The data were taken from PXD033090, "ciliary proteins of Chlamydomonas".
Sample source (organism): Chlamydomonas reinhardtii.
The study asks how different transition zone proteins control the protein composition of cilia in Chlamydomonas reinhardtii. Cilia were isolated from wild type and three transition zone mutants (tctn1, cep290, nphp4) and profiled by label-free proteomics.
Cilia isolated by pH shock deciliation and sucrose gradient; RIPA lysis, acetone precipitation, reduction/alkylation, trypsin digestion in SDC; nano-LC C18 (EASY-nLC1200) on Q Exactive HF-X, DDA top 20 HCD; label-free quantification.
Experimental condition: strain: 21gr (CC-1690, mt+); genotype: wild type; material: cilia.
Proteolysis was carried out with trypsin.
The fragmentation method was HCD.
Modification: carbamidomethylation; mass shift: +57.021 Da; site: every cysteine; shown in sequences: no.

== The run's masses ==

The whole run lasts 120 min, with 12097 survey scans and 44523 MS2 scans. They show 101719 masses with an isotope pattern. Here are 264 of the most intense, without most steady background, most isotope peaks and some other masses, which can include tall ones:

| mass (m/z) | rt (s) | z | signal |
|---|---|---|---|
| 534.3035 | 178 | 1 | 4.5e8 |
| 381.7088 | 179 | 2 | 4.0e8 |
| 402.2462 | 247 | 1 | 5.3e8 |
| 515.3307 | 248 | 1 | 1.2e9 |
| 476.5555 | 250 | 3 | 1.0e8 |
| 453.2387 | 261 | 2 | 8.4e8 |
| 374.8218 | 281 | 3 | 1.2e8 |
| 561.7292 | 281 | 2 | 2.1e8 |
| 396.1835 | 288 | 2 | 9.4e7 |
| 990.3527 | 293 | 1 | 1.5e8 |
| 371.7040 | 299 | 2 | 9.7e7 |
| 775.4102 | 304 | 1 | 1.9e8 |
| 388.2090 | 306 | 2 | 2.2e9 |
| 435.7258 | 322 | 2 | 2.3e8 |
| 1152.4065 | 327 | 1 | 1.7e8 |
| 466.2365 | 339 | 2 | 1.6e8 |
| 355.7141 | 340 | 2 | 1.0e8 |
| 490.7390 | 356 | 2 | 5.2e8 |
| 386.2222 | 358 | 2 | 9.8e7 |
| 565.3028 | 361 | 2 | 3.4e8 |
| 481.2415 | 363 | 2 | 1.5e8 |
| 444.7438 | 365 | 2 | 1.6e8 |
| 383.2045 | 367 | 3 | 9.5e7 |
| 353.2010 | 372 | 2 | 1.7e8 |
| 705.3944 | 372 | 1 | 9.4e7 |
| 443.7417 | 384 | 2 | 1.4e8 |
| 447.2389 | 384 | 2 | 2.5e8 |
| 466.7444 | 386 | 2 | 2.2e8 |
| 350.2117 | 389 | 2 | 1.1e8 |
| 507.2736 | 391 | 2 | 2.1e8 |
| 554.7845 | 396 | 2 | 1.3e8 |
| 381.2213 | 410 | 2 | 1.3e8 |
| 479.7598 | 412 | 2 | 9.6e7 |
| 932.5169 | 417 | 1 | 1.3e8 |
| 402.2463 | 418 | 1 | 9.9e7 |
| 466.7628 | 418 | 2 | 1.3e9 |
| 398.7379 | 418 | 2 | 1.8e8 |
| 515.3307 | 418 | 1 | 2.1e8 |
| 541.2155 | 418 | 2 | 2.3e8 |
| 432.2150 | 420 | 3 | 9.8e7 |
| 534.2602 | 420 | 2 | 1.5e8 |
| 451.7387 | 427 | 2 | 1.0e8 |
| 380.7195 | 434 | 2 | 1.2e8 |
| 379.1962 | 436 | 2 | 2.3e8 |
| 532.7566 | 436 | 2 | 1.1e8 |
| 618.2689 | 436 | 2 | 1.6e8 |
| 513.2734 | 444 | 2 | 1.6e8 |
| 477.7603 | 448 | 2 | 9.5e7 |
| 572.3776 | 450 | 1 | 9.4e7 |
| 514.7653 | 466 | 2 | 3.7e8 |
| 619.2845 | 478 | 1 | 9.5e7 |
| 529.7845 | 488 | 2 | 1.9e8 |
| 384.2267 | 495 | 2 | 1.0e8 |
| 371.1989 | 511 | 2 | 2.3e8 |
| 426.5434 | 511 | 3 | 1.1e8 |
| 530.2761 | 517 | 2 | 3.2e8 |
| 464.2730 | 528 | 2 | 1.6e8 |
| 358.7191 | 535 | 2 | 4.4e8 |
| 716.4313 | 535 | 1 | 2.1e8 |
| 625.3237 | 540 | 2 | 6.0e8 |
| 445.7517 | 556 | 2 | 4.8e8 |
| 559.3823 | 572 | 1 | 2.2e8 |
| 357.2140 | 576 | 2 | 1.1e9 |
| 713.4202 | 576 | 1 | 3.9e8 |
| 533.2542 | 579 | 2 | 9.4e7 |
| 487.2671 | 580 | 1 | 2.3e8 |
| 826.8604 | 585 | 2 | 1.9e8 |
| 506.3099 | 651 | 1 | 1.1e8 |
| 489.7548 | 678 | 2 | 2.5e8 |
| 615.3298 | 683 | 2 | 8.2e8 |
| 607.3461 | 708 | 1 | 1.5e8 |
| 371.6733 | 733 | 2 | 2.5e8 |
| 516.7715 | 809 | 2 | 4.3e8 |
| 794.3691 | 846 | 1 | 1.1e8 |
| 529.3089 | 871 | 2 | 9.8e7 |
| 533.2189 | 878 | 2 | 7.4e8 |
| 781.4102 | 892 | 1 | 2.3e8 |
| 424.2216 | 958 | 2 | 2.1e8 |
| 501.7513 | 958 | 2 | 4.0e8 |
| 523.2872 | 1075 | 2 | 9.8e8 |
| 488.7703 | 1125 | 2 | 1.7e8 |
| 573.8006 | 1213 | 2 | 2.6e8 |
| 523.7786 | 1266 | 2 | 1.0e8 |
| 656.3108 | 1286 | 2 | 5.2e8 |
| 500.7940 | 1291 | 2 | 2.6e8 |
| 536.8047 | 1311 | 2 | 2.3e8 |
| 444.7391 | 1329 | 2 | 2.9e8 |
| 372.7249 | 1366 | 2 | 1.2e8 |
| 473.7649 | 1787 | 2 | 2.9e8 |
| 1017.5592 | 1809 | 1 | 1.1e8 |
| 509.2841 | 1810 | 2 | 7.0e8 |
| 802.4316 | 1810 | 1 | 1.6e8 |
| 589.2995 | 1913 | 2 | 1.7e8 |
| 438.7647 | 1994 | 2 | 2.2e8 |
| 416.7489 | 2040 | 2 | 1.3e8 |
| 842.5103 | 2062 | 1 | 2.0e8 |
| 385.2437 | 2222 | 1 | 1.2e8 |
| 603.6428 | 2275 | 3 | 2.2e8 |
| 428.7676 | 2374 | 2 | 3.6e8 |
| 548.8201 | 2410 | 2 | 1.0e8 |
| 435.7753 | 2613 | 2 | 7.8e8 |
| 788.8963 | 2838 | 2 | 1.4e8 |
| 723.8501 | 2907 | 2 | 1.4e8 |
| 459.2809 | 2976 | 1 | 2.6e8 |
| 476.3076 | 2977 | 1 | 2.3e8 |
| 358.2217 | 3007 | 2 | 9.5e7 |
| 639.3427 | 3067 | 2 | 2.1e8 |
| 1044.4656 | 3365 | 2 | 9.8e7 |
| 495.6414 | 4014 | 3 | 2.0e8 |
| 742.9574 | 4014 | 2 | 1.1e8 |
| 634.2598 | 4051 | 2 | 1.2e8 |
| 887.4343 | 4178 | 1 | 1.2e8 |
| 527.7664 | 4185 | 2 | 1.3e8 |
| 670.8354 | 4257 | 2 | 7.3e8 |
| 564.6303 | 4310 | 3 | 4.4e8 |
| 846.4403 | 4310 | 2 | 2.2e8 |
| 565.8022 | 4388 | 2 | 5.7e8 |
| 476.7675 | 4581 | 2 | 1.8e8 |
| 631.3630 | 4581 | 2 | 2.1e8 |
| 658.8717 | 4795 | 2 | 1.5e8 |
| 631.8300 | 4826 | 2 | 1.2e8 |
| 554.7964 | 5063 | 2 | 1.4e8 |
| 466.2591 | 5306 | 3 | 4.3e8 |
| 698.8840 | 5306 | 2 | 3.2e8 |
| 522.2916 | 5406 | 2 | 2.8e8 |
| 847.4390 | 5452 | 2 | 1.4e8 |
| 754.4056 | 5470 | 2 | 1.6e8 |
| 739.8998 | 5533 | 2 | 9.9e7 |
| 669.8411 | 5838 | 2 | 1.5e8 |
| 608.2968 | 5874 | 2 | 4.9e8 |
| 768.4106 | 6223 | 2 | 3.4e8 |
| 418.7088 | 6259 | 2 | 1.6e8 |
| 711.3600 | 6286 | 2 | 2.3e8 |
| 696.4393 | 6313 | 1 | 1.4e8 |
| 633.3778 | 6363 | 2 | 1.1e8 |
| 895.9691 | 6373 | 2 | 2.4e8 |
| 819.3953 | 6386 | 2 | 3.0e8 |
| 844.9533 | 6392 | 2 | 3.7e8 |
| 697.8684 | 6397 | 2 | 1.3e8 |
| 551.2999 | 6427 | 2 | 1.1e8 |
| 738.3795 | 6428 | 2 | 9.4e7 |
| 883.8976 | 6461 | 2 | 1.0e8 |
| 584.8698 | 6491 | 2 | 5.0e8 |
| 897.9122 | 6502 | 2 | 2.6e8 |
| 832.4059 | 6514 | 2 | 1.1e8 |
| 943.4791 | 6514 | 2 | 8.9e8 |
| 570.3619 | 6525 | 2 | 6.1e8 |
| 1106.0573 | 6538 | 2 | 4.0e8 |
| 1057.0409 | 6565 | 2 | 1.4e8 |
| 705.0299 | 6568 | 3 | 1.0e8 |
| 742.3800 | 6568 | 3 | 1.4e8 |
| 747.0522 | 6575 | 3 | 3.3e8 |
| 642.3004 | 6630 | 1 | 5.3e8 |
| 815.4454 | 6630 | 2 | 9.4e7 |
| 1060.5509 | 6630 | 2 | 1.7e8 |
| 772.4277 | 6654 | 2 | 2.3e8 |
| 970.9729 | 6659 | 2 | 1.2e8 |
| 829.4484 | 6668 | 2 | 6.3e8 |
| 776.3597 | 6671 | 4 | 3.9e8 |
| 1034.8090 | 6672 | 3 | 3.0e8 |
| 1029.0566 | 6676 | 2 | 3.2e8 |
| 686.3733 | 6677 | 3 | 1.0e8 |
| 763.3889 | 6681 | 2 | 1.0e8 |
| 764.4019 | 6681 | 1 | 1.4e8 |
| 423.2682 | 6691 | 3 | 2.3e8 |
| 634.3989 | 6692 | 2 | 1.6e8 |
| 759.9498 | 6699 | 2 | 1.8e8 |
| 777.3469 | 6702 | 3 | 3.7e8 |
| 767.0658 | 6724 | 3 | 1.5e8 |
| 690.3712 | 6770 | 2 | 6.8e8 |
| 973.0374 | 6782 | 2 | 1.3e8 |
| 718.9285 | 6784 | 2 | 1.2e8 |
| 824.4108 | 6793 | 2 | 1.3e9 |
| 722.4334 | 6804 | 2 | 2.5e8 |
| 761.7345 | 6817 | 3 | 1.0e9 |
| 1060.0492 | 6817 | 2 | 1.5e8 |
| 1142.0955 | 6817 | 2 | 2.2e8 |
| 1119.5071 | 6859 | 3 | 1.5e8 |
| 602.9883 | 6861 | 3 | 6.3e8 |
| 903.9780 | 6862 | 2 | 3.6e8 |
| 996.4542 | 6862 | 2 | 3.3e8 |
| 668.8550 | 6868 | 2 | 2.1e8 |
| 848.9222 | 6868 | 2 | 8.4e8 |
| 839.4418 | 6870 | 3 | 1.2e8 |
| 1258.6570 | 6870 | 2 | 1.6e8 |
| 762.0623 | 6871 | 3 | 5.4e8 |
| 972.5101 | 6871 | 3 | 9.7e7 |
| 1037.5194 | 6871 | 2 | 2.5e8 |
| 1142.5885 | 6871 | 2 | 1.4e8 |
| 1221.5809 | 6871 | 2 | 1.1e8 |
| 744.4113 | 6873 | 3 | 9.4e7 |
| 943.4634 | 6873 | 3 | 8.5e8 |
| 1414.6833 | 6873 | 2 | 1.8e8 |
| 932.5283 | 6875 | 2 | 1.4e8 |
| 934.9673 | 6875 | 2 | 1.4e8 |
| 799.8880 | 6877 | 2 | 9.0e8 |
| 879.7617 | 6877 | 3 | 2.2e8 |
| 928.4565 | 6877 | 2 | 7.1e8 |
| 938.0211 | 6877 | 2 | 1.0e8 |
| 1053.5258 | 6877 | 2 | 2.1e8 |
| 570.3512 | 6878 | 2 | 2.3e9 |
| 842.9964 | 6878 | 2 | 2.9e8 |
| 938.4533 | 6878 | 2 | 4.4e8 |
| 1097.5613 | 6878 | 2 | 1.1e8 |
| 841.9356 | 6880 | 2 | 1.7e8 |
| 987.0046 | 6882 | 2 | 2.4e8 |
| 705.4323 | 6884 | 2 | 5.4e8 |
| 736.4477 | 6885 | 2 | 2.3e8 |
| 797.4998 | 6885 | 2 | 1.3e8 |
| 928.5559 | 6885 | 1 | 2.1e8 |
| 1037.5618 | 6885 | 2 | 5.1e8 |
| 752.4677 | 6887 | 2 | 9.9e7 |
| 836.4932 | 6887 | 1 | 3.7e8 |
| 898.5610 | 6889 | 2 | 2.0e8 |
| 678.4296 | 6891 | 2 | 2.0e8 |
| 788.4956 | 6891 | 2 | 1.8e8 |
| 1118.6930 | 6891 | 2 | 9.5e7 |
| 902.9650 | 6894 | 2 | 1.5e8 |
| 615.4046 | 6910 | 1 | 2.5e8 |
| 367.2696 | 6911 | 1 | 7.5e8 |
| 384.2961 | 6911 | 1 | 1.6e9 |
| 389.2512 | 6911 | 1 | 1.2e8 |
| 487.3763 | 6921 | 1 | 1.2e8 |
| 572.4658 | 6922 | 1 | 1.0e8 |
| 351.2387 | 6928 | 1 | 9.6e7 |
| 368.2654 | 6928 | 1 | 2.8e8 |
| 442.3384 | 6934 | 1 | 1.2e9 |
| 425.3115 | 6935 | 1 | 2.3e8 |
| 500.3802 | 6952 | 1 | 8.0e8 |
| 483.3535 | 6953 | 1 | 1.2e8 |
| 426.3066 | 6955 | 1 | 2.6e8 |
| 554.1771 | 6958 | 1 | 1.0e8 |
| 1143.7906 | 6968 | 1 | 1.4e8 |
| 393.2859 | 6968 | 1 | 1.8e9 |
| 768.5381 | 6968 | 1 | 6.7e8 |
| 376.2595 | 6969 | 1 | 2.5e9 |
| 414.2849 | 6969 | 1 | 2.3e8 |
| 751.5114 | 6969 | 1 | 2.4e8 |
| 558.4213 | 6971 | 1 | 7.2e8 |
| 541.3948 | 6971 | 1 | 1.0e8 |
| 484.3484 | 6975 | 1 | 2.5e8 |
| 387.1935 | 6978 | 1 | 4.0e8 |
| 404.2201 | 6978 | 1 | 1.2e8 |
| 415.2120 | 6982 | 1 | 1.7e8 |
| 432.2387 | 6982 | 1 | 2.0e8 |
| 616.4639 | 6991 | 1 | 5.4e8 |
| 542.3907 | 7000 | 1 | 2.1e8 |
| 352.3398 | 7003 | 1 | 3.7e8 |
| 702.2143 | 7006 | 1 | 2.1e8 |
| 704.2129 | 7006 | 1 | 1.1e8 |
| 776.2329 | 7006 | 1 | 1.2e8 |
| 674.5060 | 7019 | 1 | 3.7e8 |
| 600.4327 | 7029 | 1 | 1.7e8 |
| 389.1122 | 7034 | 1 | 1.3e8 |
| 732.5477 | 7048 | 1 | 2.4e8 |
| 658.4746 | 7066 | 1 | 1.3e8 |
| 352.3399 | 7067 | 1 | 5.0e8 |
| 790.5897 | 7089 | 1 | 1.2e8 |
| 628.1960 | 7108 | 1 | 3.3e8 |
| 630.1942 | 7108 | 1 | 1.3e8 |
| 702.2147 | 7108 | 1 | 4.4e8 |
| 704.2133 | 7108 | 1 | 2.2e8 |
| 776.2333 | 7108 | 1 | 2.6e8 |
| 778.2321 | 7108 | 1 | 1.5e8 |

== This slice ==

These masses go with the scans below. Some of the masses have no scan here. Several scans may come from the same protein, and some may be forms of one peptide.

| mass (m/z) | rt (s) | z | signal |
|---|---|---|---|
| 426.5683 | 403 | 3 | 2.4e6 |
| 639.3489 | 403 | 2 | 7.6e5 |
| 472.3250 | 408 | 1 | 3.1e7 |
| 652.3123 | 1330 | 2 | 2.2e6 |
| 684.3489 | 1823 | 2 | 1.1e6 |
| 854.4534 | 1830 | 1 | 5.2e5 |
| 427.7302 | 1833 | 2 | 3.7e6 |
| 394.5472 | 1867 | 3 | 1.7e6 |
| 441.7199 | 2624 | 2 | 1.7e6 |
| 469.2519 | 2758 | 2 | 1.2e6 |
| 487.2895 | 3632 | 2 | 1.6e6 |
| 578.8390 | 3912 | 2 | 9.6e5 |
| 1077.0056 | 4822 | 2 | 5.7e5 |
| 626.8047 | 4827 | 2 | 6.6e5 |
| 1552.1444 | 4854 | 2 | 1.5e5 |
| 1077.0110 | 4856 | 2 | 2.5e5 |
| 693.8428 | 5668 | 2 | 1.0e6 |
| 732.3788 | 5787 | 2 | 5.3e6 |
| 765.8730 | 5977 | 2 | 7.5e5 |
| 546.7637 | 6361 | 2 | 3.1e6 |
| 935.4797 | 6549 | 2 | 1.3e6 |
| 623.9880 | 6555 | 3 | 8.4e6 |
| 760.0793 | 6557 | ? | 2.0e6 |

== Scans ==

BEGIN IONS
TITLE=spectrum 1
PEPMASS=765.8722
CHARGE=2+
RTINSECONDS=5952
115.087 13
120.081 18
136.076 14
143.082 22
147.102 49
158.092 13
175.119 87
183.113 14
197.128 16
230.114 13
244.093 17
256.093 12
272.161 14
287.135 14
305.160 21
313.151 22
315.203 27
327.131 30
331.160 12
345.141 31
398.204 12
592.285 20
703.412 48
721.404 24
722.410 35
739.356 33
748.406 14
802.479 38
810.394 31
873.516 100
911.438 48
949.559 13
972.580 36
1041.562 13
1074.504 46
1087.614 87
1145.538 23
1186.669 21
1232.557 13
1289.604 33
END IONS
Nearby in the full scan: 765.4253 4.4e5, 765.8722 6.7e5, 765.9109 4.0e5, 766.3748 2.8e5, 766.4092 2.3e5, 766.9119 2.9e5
Annotation: a2 (115.087); imm(F) (120.081); imm(Y) (136.076); b2 (143.082); y1-17 (158.092); y1 (175.119); y5 (592.285); y6 (739.356); y7 (810.394); y8 (911.438); y9 (1074.504); y10 (1145.538); y12 (1289.604)
Top candidate: AAVGSAYTAFSGCLR
Confidence in the match: 99%
From: Tetratricopeptide repeat protein 29 (p44, A9ZPM1)

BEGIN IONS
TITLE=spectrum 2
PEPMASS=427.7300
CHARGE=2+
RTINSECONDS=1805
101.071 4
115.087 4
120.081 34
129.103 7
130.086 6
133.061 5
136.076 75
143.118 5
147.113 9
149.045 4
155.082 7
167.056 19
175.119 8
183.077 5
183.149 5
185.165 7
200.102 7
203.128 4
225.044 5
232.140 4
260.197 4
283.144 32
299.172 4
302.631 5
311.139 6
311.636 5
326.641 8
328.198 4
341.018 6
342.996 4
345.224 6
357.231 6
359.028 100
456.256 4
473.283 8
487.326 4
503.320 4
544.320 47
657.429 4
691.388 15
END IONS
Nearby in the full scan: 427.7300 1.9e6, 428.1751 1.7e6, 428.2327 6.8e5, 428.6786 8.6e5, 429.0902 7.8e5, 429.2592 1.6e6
Annotation: imm(Q) (101.071); imm(F) (120.081); imm(Y) (136.076); y1 (175.119); internal-AQ (200.102); y2 (232.140); a2 (283.144); internal-QIG (299.172); b2 (311.139); y3-17 (328.198); y3 (345.224); y4-17 (456.256); y4 (473.283); y5 (544.320); y6 (691.388)
Top candidate: YFAQIGR
Confidence in the match: 99%
From: Tetratricopeptide repeat protein 29 (p44, A9ZPM1)

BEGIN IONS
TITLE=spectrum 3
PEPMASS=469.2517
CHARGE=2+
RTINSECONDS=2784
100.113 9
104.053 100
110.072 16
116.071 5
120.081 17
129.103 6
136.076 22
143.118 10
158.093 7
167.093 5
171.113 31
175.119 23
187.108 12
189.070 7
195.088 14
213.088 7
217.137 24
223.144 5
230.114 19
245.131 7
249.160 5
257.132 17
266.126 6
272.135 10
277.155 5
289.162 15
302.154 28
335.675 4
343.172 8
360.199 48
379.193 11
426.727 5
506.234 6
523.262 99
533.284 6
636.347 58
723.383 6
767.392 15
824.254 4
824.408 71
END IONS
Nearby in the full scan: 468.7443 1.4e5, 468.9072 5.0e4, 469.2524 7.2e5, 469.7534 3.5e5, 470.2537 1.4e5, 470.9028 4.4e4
Annotation: imm(M) (104.053); imm(Y) (136.076); a2 (143.118); y1-17 (158.093); b2 (171.113); y1 (175.119); internal-GM (189.070); internal-ML-28 (217.137); internal-ML (245.131); internal-LY-28 (249.160); y3-17 (272.135); internal-LY (277.155); y3 (289.162); b3 (302.154); y4-17 (343.172); y4 (360.199); y5-17 (506.234); y5 (523.262); y6 (636.347); y7 (767.392); y8 (824.408)
Top candidate: IGMLYAGGR
Confidence in the match: 99%
From: Tetratricopeptide repeat protein 29 (p44, A9ZPM1)

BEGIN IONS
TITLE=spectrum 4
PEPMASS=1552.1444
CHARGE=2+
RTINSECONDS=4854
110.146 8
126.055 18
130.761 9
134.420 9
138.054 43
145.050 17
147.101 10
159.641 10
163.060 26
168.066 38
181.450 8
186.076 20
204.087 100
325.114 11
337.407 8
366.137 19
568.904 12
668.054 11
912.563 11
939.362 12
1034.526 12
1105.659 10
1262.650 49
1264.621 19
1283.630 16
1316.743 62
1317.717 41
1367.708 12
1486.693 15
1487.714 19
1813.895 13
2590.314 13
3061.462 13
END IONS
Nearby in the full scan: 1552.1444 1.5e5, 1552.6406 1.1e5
Annotation: -
Top candidate: unidentified

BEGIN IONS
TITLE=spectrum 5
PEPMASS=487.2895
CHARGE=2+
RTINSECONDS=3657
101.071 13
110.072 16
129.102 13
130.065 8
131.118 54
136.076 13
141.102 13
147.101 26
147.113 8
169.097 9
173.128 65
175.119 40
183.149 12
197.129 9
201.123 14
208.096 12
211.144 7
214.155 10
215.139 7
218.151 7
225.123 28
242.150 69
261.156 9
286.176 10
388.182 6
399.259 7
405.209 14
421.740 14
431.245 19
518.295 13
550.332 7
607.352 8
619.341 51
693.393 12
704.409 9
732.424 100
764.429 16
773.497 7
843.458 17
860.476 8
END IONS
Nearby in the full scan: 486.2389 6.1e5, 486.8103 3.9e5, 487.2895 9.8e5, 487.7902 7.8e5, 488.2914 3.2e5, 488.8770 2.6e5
Annotation: imm(Q) (101.071); y1 (175.119); internal-IT-18 (197.129); a2 (214.155); internal-IT (215.139); b2-17 (225.123); b2 (242.150); y3-17 (388.182); y3 (405.209); y7-18(2+) (421.740); y4 (518.295); y5 (619.341); y6 (732.424); y7-17 (843.458); y7 (860.476)
Top candidate: LQITLTER
Confidence in the match: 99%
From: Dynein regulatory complex subunit 2 (DRC2, A8JB22)

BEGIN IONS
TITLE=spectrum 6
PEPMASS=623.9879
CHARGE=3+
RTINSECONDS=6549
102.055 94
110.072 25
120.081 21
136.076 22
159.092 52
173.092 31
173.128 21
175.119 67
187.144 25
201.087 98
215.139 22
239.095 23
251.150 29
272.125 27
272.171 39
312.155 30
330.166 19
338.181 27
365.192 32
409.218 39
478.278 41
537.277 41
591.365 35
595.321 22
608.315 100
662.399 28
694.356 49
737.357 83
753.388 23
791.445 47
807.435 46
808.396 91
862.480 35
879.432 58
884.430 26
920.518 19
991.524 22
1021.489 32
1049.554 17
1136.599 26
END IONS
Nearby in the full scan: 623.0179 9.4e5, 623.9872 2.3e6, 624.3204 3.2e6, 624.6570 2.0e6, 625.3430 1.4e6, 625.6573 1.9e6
Annotation: imm(E) (102.055); imm(H) (110.072); imm(Y) (136.076); internal-AE-28 (173.092); y1 (175.119); internal-AE (201.087); b2 (251.150); internal-AEA (272.125); y2 (338.181); b3 (365.192); y3 (409.218); b4 (478.278); y4 (537.277); b5 (591.365); y5 (608.315); b6 (662.399); y6 (737.357); y14(2+) (753.388); b7 (791.445); y7 (808.396); b8 (862.480); y8 (879.432); b9 (991.524)
Top candidate: LHNLIAEAEAAEAQAYR
Confidence in the match: 99%
From: Tetratricopeptide repeat protein 29 (p44, A9ZPM1)

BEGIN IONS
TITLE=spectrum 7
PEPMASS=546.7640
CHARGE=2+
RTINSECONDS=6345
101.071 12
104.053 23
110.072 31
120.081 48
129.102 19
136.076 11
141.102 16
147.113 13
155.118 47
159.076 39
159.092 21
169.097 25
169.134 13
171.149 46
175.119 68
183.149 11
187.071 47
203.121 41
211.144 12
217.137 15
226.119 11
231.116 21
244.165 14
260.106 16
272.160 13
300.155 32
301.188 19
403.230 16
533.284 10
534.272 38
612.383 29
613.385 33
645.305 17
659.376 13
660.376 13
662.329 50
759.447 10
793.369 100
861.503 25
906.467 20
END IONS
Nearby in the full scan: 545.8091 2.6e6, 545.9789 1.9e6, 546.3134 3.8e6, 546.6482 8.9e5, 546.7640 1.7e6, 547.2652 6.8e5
Annotation: imm(Q) (101.071); imm(M) (104.053); a2 (159.076); y1 (175.119); b2 (187.071); internal-MQ (260.106); a3 (272.160); b3 (300.155); y3 (403.230); y4 (534.272); y5-17 (645.305); y5 (662.329); y6 (793.369)
Top candidate: DAIMQMLDR
Confidence in the match: 99%
From: Dynein regulatory complex subunit 2 (DRC2, A8JB22)

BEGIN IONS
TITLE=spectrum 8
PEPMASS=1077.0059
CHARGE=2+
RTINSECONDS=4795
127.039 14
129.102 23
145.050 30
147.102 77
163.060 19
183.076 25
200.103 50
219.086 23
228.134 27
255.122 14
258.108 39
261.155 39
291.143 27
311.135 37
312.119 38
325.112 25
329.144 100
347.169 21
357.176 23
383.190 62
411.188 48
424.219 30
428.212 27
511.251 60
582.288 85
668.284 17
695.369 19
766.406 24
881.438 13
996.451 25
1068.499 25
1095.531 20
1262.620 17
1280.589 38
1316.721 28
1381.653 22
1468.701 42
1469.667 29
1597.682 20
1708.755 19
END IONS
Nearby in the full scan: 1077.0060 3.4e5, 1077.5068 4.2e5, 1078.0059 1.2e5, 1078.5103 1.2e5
Annotation: y1-18 (129.102); b2-17 (183.076); b2 (200.103); internal-VQ (228.134); internal-QE (258.108); y2 (261.155); b3-18 (311.135); b3-17 (312.119); b3 (329.144); internal-EVQ (357.176); b4-17 (411.188); y3 (424.219); b4 (428.212); y4 (511.251); y5 (582.288); b6-17 (668.284); y6 (695.369); y7 (766.406); y8 (881.438); y9 (996.451); precursor-17(2+) (1068.499); y10 (1095.531); y13 (1381.653); y14 (1468.701); y16-17 (1708.755)
Top candidate: QAEVQESTGQVDDAIASYNK
Confidence in the match: 99%
From: Tetratricopeptide repeat protein 29 (p44, A9ZPM1)

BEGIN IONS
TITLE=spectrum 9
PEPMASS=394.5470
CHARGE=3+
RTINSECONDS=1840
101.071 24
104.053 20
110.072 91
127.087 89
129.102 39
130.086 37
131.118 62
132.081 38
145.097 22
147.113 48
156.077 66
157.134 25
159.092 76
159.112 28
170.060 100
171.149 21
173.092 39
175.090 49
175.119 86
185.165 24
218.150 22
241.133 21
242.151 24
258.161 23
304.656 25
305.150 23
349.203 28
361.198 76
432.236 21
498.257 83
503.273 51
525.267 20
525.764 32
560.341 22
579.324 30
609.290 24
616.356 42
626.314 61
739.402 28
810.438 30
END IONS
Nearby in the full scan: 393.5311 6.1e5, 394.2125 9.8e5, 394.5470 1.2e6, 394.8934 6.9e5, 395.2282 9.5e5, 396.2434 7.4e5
Annotation: imm(Q) (101.071); imm(H) (110.072); imm(W) (159.092); y1 (175.119); b2 (242.151); y4-17(2+) (305.150); y2 (361.198); y3 (498.257); y8-18(2+) (525.267); y8-17(2+) (525.764); y4-17 (609.290); y4 (626.314); y5 (739.402); y6 (810.438)
Top candidate: LQEALQHWR via the M+1 peak
Confidence in the match: 99%
From: Dynein regulatory complex subunit 2 (DRC2, A8JB22)

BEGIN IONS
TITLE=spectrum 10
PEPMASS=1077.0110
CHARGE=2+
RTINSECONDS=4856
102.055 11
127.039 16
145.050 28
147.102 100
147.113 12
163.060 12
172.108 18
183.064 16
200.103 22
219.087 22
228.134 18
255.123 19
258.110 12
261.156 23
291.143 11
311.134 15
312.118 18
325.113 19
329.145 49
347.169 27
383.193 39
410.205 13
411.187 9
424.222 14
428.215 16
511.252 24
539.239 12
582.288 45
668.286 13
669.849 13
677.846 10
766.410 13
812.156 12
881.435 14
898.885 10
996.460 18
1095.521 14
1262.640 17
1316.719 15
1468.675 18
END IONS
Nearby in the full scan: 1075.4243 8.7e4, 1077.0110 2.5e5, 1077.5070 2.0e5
The same precursor as scan 8. The peaks in common include that scan's y3, y4, y5, y7, y8, y9, y10 and y14.
Annotation: imm(E) (102.055); y1 (147.113); a2 (172.108); b2 (200.103); internal-VQ (228.134); internal-QE (258.110); y2 (261.156); b3-18 (311.134); b3-17 (312.118); b3 (329.145); b4-18 (410.205); b4-17 (411.187); y3 (424.222); b4 (428.215); y4 (511.252); b5-17 (539.239); y5 (582.288); b6-17 (668.286); y7 (766.410); y8 (881.435); y9 (996.460); y10 (1095.521); y14 (1468.675)
Top candidate: QAEVQESTGQVDDAIASYNK
Confidence in the match: 99%
From: Tetratricopeptide repeat protein 29 (p44, A9ZPM1)

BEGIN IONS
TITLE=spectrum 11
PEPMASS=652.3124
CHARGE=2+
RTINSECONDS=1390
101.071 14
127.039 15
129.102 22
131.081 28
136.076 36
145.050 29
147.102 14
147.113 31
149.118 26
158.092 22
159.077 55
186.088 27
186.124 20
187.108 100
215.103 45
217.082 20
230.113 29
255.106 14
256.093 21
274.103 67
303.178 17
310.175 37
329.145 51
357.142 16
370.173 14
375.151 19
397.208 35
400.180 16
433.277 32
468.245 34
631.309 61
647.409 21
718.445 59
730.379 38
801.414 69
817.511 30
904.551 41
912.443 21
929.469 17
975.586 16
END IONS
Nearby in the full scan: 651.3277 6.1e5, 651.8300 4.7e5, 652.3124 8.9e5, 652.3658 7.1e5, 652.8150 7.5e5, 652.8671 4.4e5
Annotation: imm(Q) (101.071); y1-18 (129.102); a2 (131.081); imm(Y) (136.076); y1 (147.113); b2 (159.077); internal-DT (217.082); internal-TQ (230.113); b3-18 (256.093); b3 (274.103); y2 (310.175); b4-18 (357.142); b4 (375.151); y3 (397.208); y4 (468.245); y5 (631.309); y6 (730.379); y7 (801.414); y8-17 (912.443); y8 (929.469)
Top candidate: TGDTQAVYASYK
Confidence in the match: 99%
From: Tetratricopeptide repeat protein 29 (p44, A9ZPM1)

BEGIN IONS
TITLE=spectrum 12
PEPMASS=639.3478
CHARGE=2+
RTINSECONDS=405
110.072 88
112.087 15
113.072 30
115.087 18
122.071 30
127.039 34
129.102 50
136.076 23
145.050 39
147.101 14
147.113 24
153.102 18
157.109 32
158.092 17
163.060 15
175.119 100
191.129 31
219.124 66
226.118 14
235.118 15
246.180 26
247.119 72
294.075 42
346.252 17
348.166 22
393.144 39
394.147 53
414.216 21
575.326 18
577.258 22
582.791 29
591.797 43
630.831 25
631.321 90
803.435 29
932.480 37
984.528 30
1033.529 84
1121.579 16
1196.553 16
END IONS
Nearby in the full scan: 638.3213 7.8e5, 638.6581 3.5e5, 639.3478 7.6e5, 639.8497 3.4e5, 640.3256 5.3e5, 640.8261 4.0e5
Annotation: imm(H) (110.072); imm(R-17) (112.087); imm(Y) (136.076); y1-18 (157.109); y1-17 (158.092); y1 (175.119); b7(2+) (414.216); precursor-17(2+) (630.831); y8 (984.528); y9 (1121.579)
Top candidate: RHPEAVHYLR
Confidence in the match: 90%
From: Tetratricopeptide repeat protein 29 (p44, A9ZPM1)

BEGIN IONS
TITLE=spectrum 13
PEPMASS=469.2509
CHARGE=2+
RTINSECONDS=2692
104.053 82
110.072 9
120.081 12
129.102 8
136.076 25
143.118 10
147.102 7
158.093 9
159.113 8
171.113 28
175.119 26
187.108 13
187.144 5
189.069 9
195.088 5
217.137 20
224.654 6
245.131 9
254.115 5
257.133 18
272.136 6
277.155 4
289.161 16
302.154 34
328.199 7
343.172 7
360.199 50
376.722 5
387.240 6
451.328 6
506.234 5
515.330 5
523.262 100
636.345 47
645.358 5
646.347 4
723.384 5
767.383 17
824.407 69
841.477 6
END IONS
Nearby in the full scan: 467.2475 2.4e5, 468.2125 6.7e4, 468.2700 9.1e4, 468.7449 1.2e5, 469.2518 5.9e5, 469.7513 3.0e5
The same precursor as scan 3, but 2 min earlier. Shared peaks include that scan's b3, y1, y3, y4, y5, y6, y7 and y8.
Annotation: imm(M) (104.053); imm(Y) (136.076); a2 (143.118); y1-17 (158.093); b2 (171.113); y1 (175.119); internal-GM (189.069); internal-ML-28 (217.137); internal-ML (245.131); y3-17 (272.136); internal-LY (277.155); y3 (289.161); b3 (302.154); y4-17 (343.172); y4 (360.199); y5-17 (506.234); y5 (523.262); y6 (636.345); y7 (767.383); y8 (824.407)
Top candidate: IGMLYAGGR
Confidence in the match: 99%
From: Tetratricopeptide repeat protein 29 (p44, A9ZPM1)

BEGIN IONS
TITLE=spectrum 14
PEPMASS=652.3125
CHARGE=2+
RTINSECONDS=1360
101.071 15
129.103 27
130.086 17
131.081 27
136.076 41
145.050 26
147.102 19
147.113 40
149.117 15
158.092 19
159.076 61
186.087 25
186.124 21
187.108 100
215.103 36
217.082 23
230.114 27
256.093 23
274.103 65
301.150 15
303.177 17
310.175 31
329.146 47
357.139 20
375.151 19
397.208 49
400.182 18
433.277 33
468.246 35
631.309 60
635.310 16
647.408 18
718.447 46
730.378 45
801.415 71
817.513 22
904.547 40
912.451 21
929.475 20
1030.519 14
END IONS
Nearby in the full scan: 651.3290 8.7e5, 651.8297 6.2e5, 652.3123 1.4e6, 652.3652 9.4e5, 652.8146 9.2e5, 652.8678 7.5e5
The same precursor as scan 11. Shared peaks include that scan's y1, y2, y3, y4, y5, y6, y7 and y8.
Annotation: imm(Q) (101.071); y1-18 (129.103); y1-17 (130.086); a2 (131.081); imm(Y) (136.076); y1 (147.113); b2 (159.076); internal-DT (217.082); internal-TQ (230.114); b3-18 (256.093); b3 (274.103); internal-TQA (301.150); y2 (310.175); b4-18 (357.139); b4 (375.151); y3 (397.208); y4 (468.246); y5 (631.309); y6 (730.378); y7 (801.415); y8-17 (912.451); y8 (929.475); y9 (1030.519)
Top candidate: TGDTQAVYASYK
Confidence in the match: 99%
From: Tetratricopeptide repeat protein 29 (p44, A9ZPM1)

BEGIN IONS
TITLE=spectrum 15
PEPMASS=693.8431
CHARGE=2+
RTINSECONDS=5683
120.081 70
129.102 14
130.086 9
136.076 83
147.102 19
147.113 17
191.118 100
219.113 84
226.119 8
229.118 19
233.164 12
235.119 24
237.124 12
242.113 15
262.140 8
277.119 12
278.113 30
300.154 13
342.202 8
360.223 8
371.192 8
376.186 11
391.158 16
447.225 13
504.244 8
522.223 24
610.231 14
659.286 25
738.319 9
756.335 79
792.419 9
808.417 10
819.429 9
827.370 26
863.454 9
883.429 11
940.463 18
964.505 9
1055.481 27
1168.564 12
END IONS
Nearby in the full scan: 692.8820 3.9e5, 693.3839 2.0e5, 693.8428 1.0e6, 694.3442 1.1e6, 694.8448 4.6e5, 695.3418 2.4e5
Annotation: imm(F) (120.081); y1-18 (129.102); y1-17 (130.086); y1 (147.113); a2 (191.118); b2 (219.113); internal-ID (229.118); internal-PH (235.119); y2 (262.140); internal-DLA (300.154); internal-IDL (342.202); internal-FID (376.186); b4 (447.225); y4 (522.223); internal-PHMED (610.231); y5 (659.286); y6-18 (738.319); y6 (756.335); y7 (827.370); y8 (940.463); y9 (1055.481); y10 (1168.564)
Top candidate: AFIDLAPHMEDK
Confidence in the match: 99%
From: Tetratricopeptide repeat protein 29 (p44, A9ZPM1)

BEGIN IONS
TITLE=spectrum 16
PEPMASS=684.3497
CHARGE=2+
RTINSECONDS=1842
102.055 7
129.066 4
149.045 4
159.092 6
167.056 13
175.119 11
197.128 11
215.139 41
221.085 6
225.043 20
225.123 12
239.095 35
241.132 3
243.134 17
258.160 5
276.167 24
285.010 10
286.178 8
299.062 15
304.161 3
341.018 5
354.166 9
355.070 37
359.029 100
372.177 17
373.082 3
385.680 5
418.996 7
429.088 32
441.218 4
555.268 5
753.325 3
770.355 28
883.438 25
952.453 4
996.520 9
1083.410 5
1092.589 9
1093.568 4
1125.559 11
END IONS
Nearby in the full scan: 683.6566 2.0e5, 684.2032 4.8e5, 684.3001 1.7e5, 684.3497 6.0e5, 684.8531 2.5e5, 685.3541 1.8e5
Annotation: a1 (102.055); y1 (175.119); a2 (215.139); b2-18 (225.123); b2 (243.134); y2 (304.161); b3-18 (354.166); b3 (372.177); y6(2+) (385.680); y3 (441.218); y4 (555.268); y6-17 (753.325); y6 (770.355); y7 (883.438); y8 (996.520); y9 (1125.559)
Top candidate: EIEILSQNHER
Confidence in the match: 99%
From: Dynein regulatory complex subunit 2 (DRC2, A8JB22)

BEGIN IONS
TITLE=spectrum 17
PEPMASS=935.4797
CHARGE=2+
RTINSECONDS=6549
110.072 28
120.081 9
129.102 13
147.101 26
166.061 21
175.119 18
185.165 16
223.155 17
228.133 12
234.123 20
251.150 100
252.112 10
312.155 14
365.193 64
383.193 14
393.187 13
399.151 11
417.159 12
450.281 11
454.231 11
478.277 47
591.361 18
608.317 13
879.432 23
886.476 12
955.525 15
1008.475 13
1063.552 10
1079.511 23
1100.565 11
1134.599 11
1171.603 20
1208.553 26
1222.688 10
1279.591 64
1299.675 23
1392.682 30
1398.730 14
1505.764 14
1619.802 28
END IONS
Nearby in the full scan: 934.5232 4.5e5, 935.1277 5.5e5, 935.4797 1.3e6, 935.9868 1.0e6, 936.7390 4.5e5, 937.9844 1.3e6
The same neutral mass as scan 6, in a different charge state and at about the same time. The peaks in common include that scan's b2, b3, b4, b5, y1, y5 and y8.
Annotation: imm(H) (110.072); y1 (175.119); a2 (223.155); internal-NL (228.133); b2 (251.150); internal-HN (252.112); b3 (365.193); a4 (450.281); b4 (478.277); b5 (591.361); y5 (608.317); y8 (879.432); y9 (1008.475); y10 (1079.511); y11 (1208.553); y12 (1279.591); y13 (1392.682); y14 (1505.764); y15 (1619.802)
Top candidate: LHNLIAEAEAAEAQAYR
Confidence in the match: 99%
From: Tetratricopeptide repeat protein 29 (p44, A9ZPM1)

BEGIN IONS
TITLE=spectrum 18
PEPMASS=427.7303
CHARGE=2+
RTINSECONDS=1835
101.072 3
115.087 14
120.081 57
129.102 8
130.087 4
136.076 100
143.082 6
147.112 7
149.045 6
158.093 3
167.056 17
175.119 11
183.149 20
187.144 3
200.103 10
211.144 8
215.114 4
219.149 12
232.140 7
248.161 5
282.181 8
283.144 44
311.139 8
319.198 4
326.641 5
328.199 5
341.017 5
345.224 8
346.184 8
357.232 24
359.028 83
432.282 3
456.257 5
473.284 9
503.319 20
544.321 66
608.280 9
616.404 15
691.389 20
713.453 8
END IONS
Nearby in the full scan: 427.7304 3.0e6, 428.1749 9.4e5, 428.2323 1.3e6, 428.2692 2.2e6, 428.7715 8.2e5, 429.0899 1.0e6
The same precursor as scan 2. The peaks in common include scan 2's b2, y1, y2, y3, y4, y5 and y6.
Annotation: imm(Q) (101.072); imm(F) (120.081); imm(Y) (136.076); y1-17 (158.093); y1 (175.119); internal-AQ (200.103); y2-17 (215.114); y2 (232.140); a2 (283.144); b2 (311.139); y3-17 (328.199); y3 (345.224); y4-17 (456.257); y4 (473.284); y5 (544.321); y6 (691.389)
Top candidate: YFAQIGR
Confidence in the match: 95%
From: Tetratricopeptide repeat protein 29 (p44, A9ZPM1)
Further peaks fit a co-eluting peptide: AAPLALATK/2 at m/z 428.27, with b2 (143.082); y1 (147.112); y2 (248.161); y3 (319.198); y4 (432.282); y5 (503.319); y6 (616.404); y7 (713.453)

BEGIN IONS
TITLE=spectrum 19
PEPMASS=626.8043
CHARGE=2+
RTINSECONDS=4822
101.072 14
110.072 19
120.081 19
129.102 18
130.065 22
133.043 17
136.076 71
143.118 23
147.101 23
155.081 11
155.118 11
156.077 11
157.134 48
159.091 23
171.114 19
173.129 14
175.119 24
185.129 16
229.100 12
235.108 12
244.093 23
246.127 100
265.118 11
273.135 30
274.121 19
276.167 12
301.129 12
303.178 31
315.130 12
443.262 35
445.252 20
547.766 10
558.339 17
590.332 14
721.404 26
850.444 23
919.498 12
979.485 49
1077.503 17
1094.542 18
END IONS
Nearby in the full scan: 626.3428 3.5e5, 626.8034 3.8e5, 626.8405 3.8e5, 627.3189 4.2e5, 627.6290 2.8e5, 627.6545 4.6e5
Annotation: imm(Q) (101.072); a1 (133.043); imm(Y) (136.076); y1 (175.119); a2 (246.127); b2 (274.121); y4 (445.252); y5 (558.339); y6 (721.404); y7 (850.444); y8 (979.485)
Top candidate: CLEEYLQAAR
Confidence in the match: 99%
From: Tetratricopeptide repeat protein 29 (p44, A9ZPM1)

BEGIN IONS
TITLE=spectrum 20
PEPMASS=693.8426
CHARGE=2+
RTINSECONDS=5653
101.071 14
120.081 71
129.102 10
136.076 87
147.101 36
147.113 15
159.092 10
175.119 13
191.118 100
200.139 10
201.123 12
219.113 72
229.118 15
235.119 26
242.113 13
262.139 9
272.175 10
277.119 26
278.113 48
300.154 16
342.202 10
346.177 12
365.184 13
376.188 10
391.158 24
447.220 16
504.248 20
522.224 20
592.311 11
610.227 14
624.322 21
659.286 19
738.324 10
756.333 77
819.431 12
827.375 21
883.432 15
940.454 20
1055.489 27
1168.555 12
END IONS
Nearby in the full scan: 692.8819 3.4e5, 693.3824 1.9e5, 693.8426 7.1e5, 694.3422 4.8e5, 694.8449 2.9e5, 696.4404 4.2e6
The same precursor as scan 15. Shared peaks include that scan's y2, y4, y5, y6, y7, y8, y9 and y10.
Annotation: imm(F) (120.081); y1-18 (129.102); y1 (147.113); a2 (191.118); internal-ID-28 (201.123); b2 (219.113); internal-ID (229.118); internal-PH (235.119); y2 (262.139); internal-DLA (300.154); internal-IDL (342.202); internal-FID (376.188); b4 (447.220); y4 (522.224); internal-PHMED (610.227); y5 (659.286); y6-18 (738.324); y6 (756.333); y7 (827.375); y8 (940.454); y9 (1055.489); y10 (1168.555)
Top candidate: AFIDLAPHMEDK
Confidence in the match: 99%
From: Tetratricopeptide repeat protein 29 (p44, A9ZPM1)

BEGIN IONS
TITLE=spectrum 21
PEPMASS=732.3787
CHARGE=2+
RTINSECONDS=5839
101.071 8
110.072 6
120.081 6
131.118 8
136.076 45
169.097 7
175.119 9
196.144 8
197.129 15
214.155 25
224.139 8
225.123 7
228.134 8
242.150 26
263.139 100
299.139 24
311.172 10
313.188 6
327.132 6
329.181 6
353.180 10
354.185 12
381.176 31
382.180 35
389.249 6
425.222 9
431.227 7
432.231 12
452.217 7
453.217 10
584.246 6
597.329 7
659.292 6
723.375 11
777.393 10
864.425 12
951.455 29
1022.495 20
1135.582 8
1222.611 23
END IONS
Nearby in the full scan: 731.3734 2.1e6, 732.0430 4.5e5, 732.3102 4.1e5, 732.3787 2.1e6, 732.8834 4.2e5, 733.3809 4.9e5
Annotation: a1 (101.071); y1 (175.119); a2 (214.155); b2-18 (224.139); b2-17 (225.123); b2 (242.150); b3-18 (311.172); b3 (329.181); y3 (389.249); precursor-18(2+) (723.375); y7 (777.393); y8 (864.425); y9 (951.455); y10 (1022.495); y11 (1135.582); y12 (1222.611)
Top candidate: QLSLASSGAMETLR
Confidence in the match: 99%
From: Dynein regulatory complex subunit 2 (DRC2, A8JB22)

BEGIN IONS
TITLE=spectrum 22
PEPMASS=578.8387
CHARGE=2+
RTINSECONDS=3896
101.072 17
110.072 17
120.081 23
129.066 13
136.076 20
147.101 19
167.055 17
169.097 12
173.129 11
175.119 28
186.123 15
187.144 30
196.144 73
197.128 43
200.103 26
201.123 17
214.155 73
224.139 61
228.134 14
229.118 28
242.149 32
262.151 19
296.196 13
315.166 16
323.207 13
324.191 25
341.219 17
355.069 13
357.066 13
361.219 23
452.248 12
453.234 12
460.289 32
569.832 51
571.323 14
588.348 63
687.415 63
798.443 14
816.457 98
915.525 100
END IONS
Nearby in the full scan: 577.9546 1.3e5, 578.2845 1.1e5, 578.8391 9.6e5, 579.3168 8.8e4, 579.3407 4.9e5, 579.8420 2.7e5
Annotation: a1 (101.072); y1 (175.119); internal-VE-28 (201.123); a2 (214.155); b2-18 (224.139); internal-VQ (228.134); internal-VE (229.118); b2 (242.149); y2 (262.151); b3-18 (323.207); b3-17 (324.191); b3 (341.219); y3 (361.219); b4-18 (452.248); b4-17 (453.234); y4 (460.289); precursor-18(2+) (569.832); y5-17 (571.323); y5 (588.348); y6 (687.415); y7-18 (798.443); y7 (816.457); y8 (915.525)
Top candidate: QLVEVQVVSR
Confidence in the match: 99%
From: Dynein regulatory complex subunit 2 (DRC2, A8JB22)

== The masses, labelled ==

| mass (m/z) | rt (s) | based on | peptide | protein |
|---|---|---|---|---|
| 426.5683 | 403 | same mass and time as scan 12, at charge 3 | RHPEAVHYLR | p44 |
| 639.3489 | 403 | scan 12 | RHPEAVHYLR | p44 |
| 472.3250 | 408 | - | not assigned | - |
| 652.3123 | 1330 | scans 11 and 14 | TGDTQAVYASYK | p44 |
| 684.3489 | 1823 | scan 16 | EIEILSQNHER | DRC2 |
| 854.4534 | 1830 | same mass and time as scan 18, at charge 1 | YFAQIGR | p44 |
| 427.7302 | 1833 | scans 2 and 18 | YFAQIGR | p44 |
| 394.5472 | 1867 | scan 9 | LQEALQHWR via the M+1 peak | DRC2 |
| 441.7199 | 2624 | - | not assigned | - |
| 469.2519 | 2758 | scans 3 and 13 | IGMLYAGGR | p44 |
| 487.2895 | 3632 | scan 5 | LQITLTER | DRC2 |
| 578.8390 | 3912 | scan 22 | QLVEVQVVSR | DRC2 |
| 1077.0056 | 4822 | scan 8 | QAEVQESTGQVDDAIASYNK | p44 |
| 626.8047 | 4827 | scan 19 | CLEEYLQAAR | p44 |
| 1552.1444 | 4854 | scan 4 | not assigned | - |
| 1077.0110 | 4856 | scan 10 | QAEVQESTGQVDDAIASYNK | p44 |
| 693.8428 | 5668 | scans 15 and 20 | AFIDLAPHMEDK | p44 |
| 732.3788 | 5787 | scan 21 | QLSLASSGAMETLR | DRC2 |
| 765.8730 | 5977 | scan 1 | AAVGSAYTAFSGCLR | p44 |
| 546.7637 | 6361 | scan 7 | DAIMQMLDR | DRC2 |
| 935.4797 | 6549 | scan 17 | LHNLIAEAEAAEAQAYR | p44 |
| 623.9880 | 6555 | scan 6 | LHNLIAEAEAAEAQAYR | p44 |
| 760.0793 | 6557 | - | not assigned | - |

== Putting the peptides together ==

- Scans 1, 2, 3, 6, 8, 10, 11, 12, 13, 14, 15, 17, 18, 19 and 20: 9 peptides of Tetratricopeptide repeat protein 29 (p44, A9ZPM1). These scans cover residues 35-51, 128-139, 144-150, 228-247, 268-313 and 324-333 of its 423 residues.
- Scans 5, 7, 9, 16, 21 and 22: 6 peptides of Dynein regulatory complex subunit 2 (DRC2, A8JB22). These scans cover residues 86-96, 102-110, 274-282, 330-343, 521-528 and 562-571 of its 573 residues.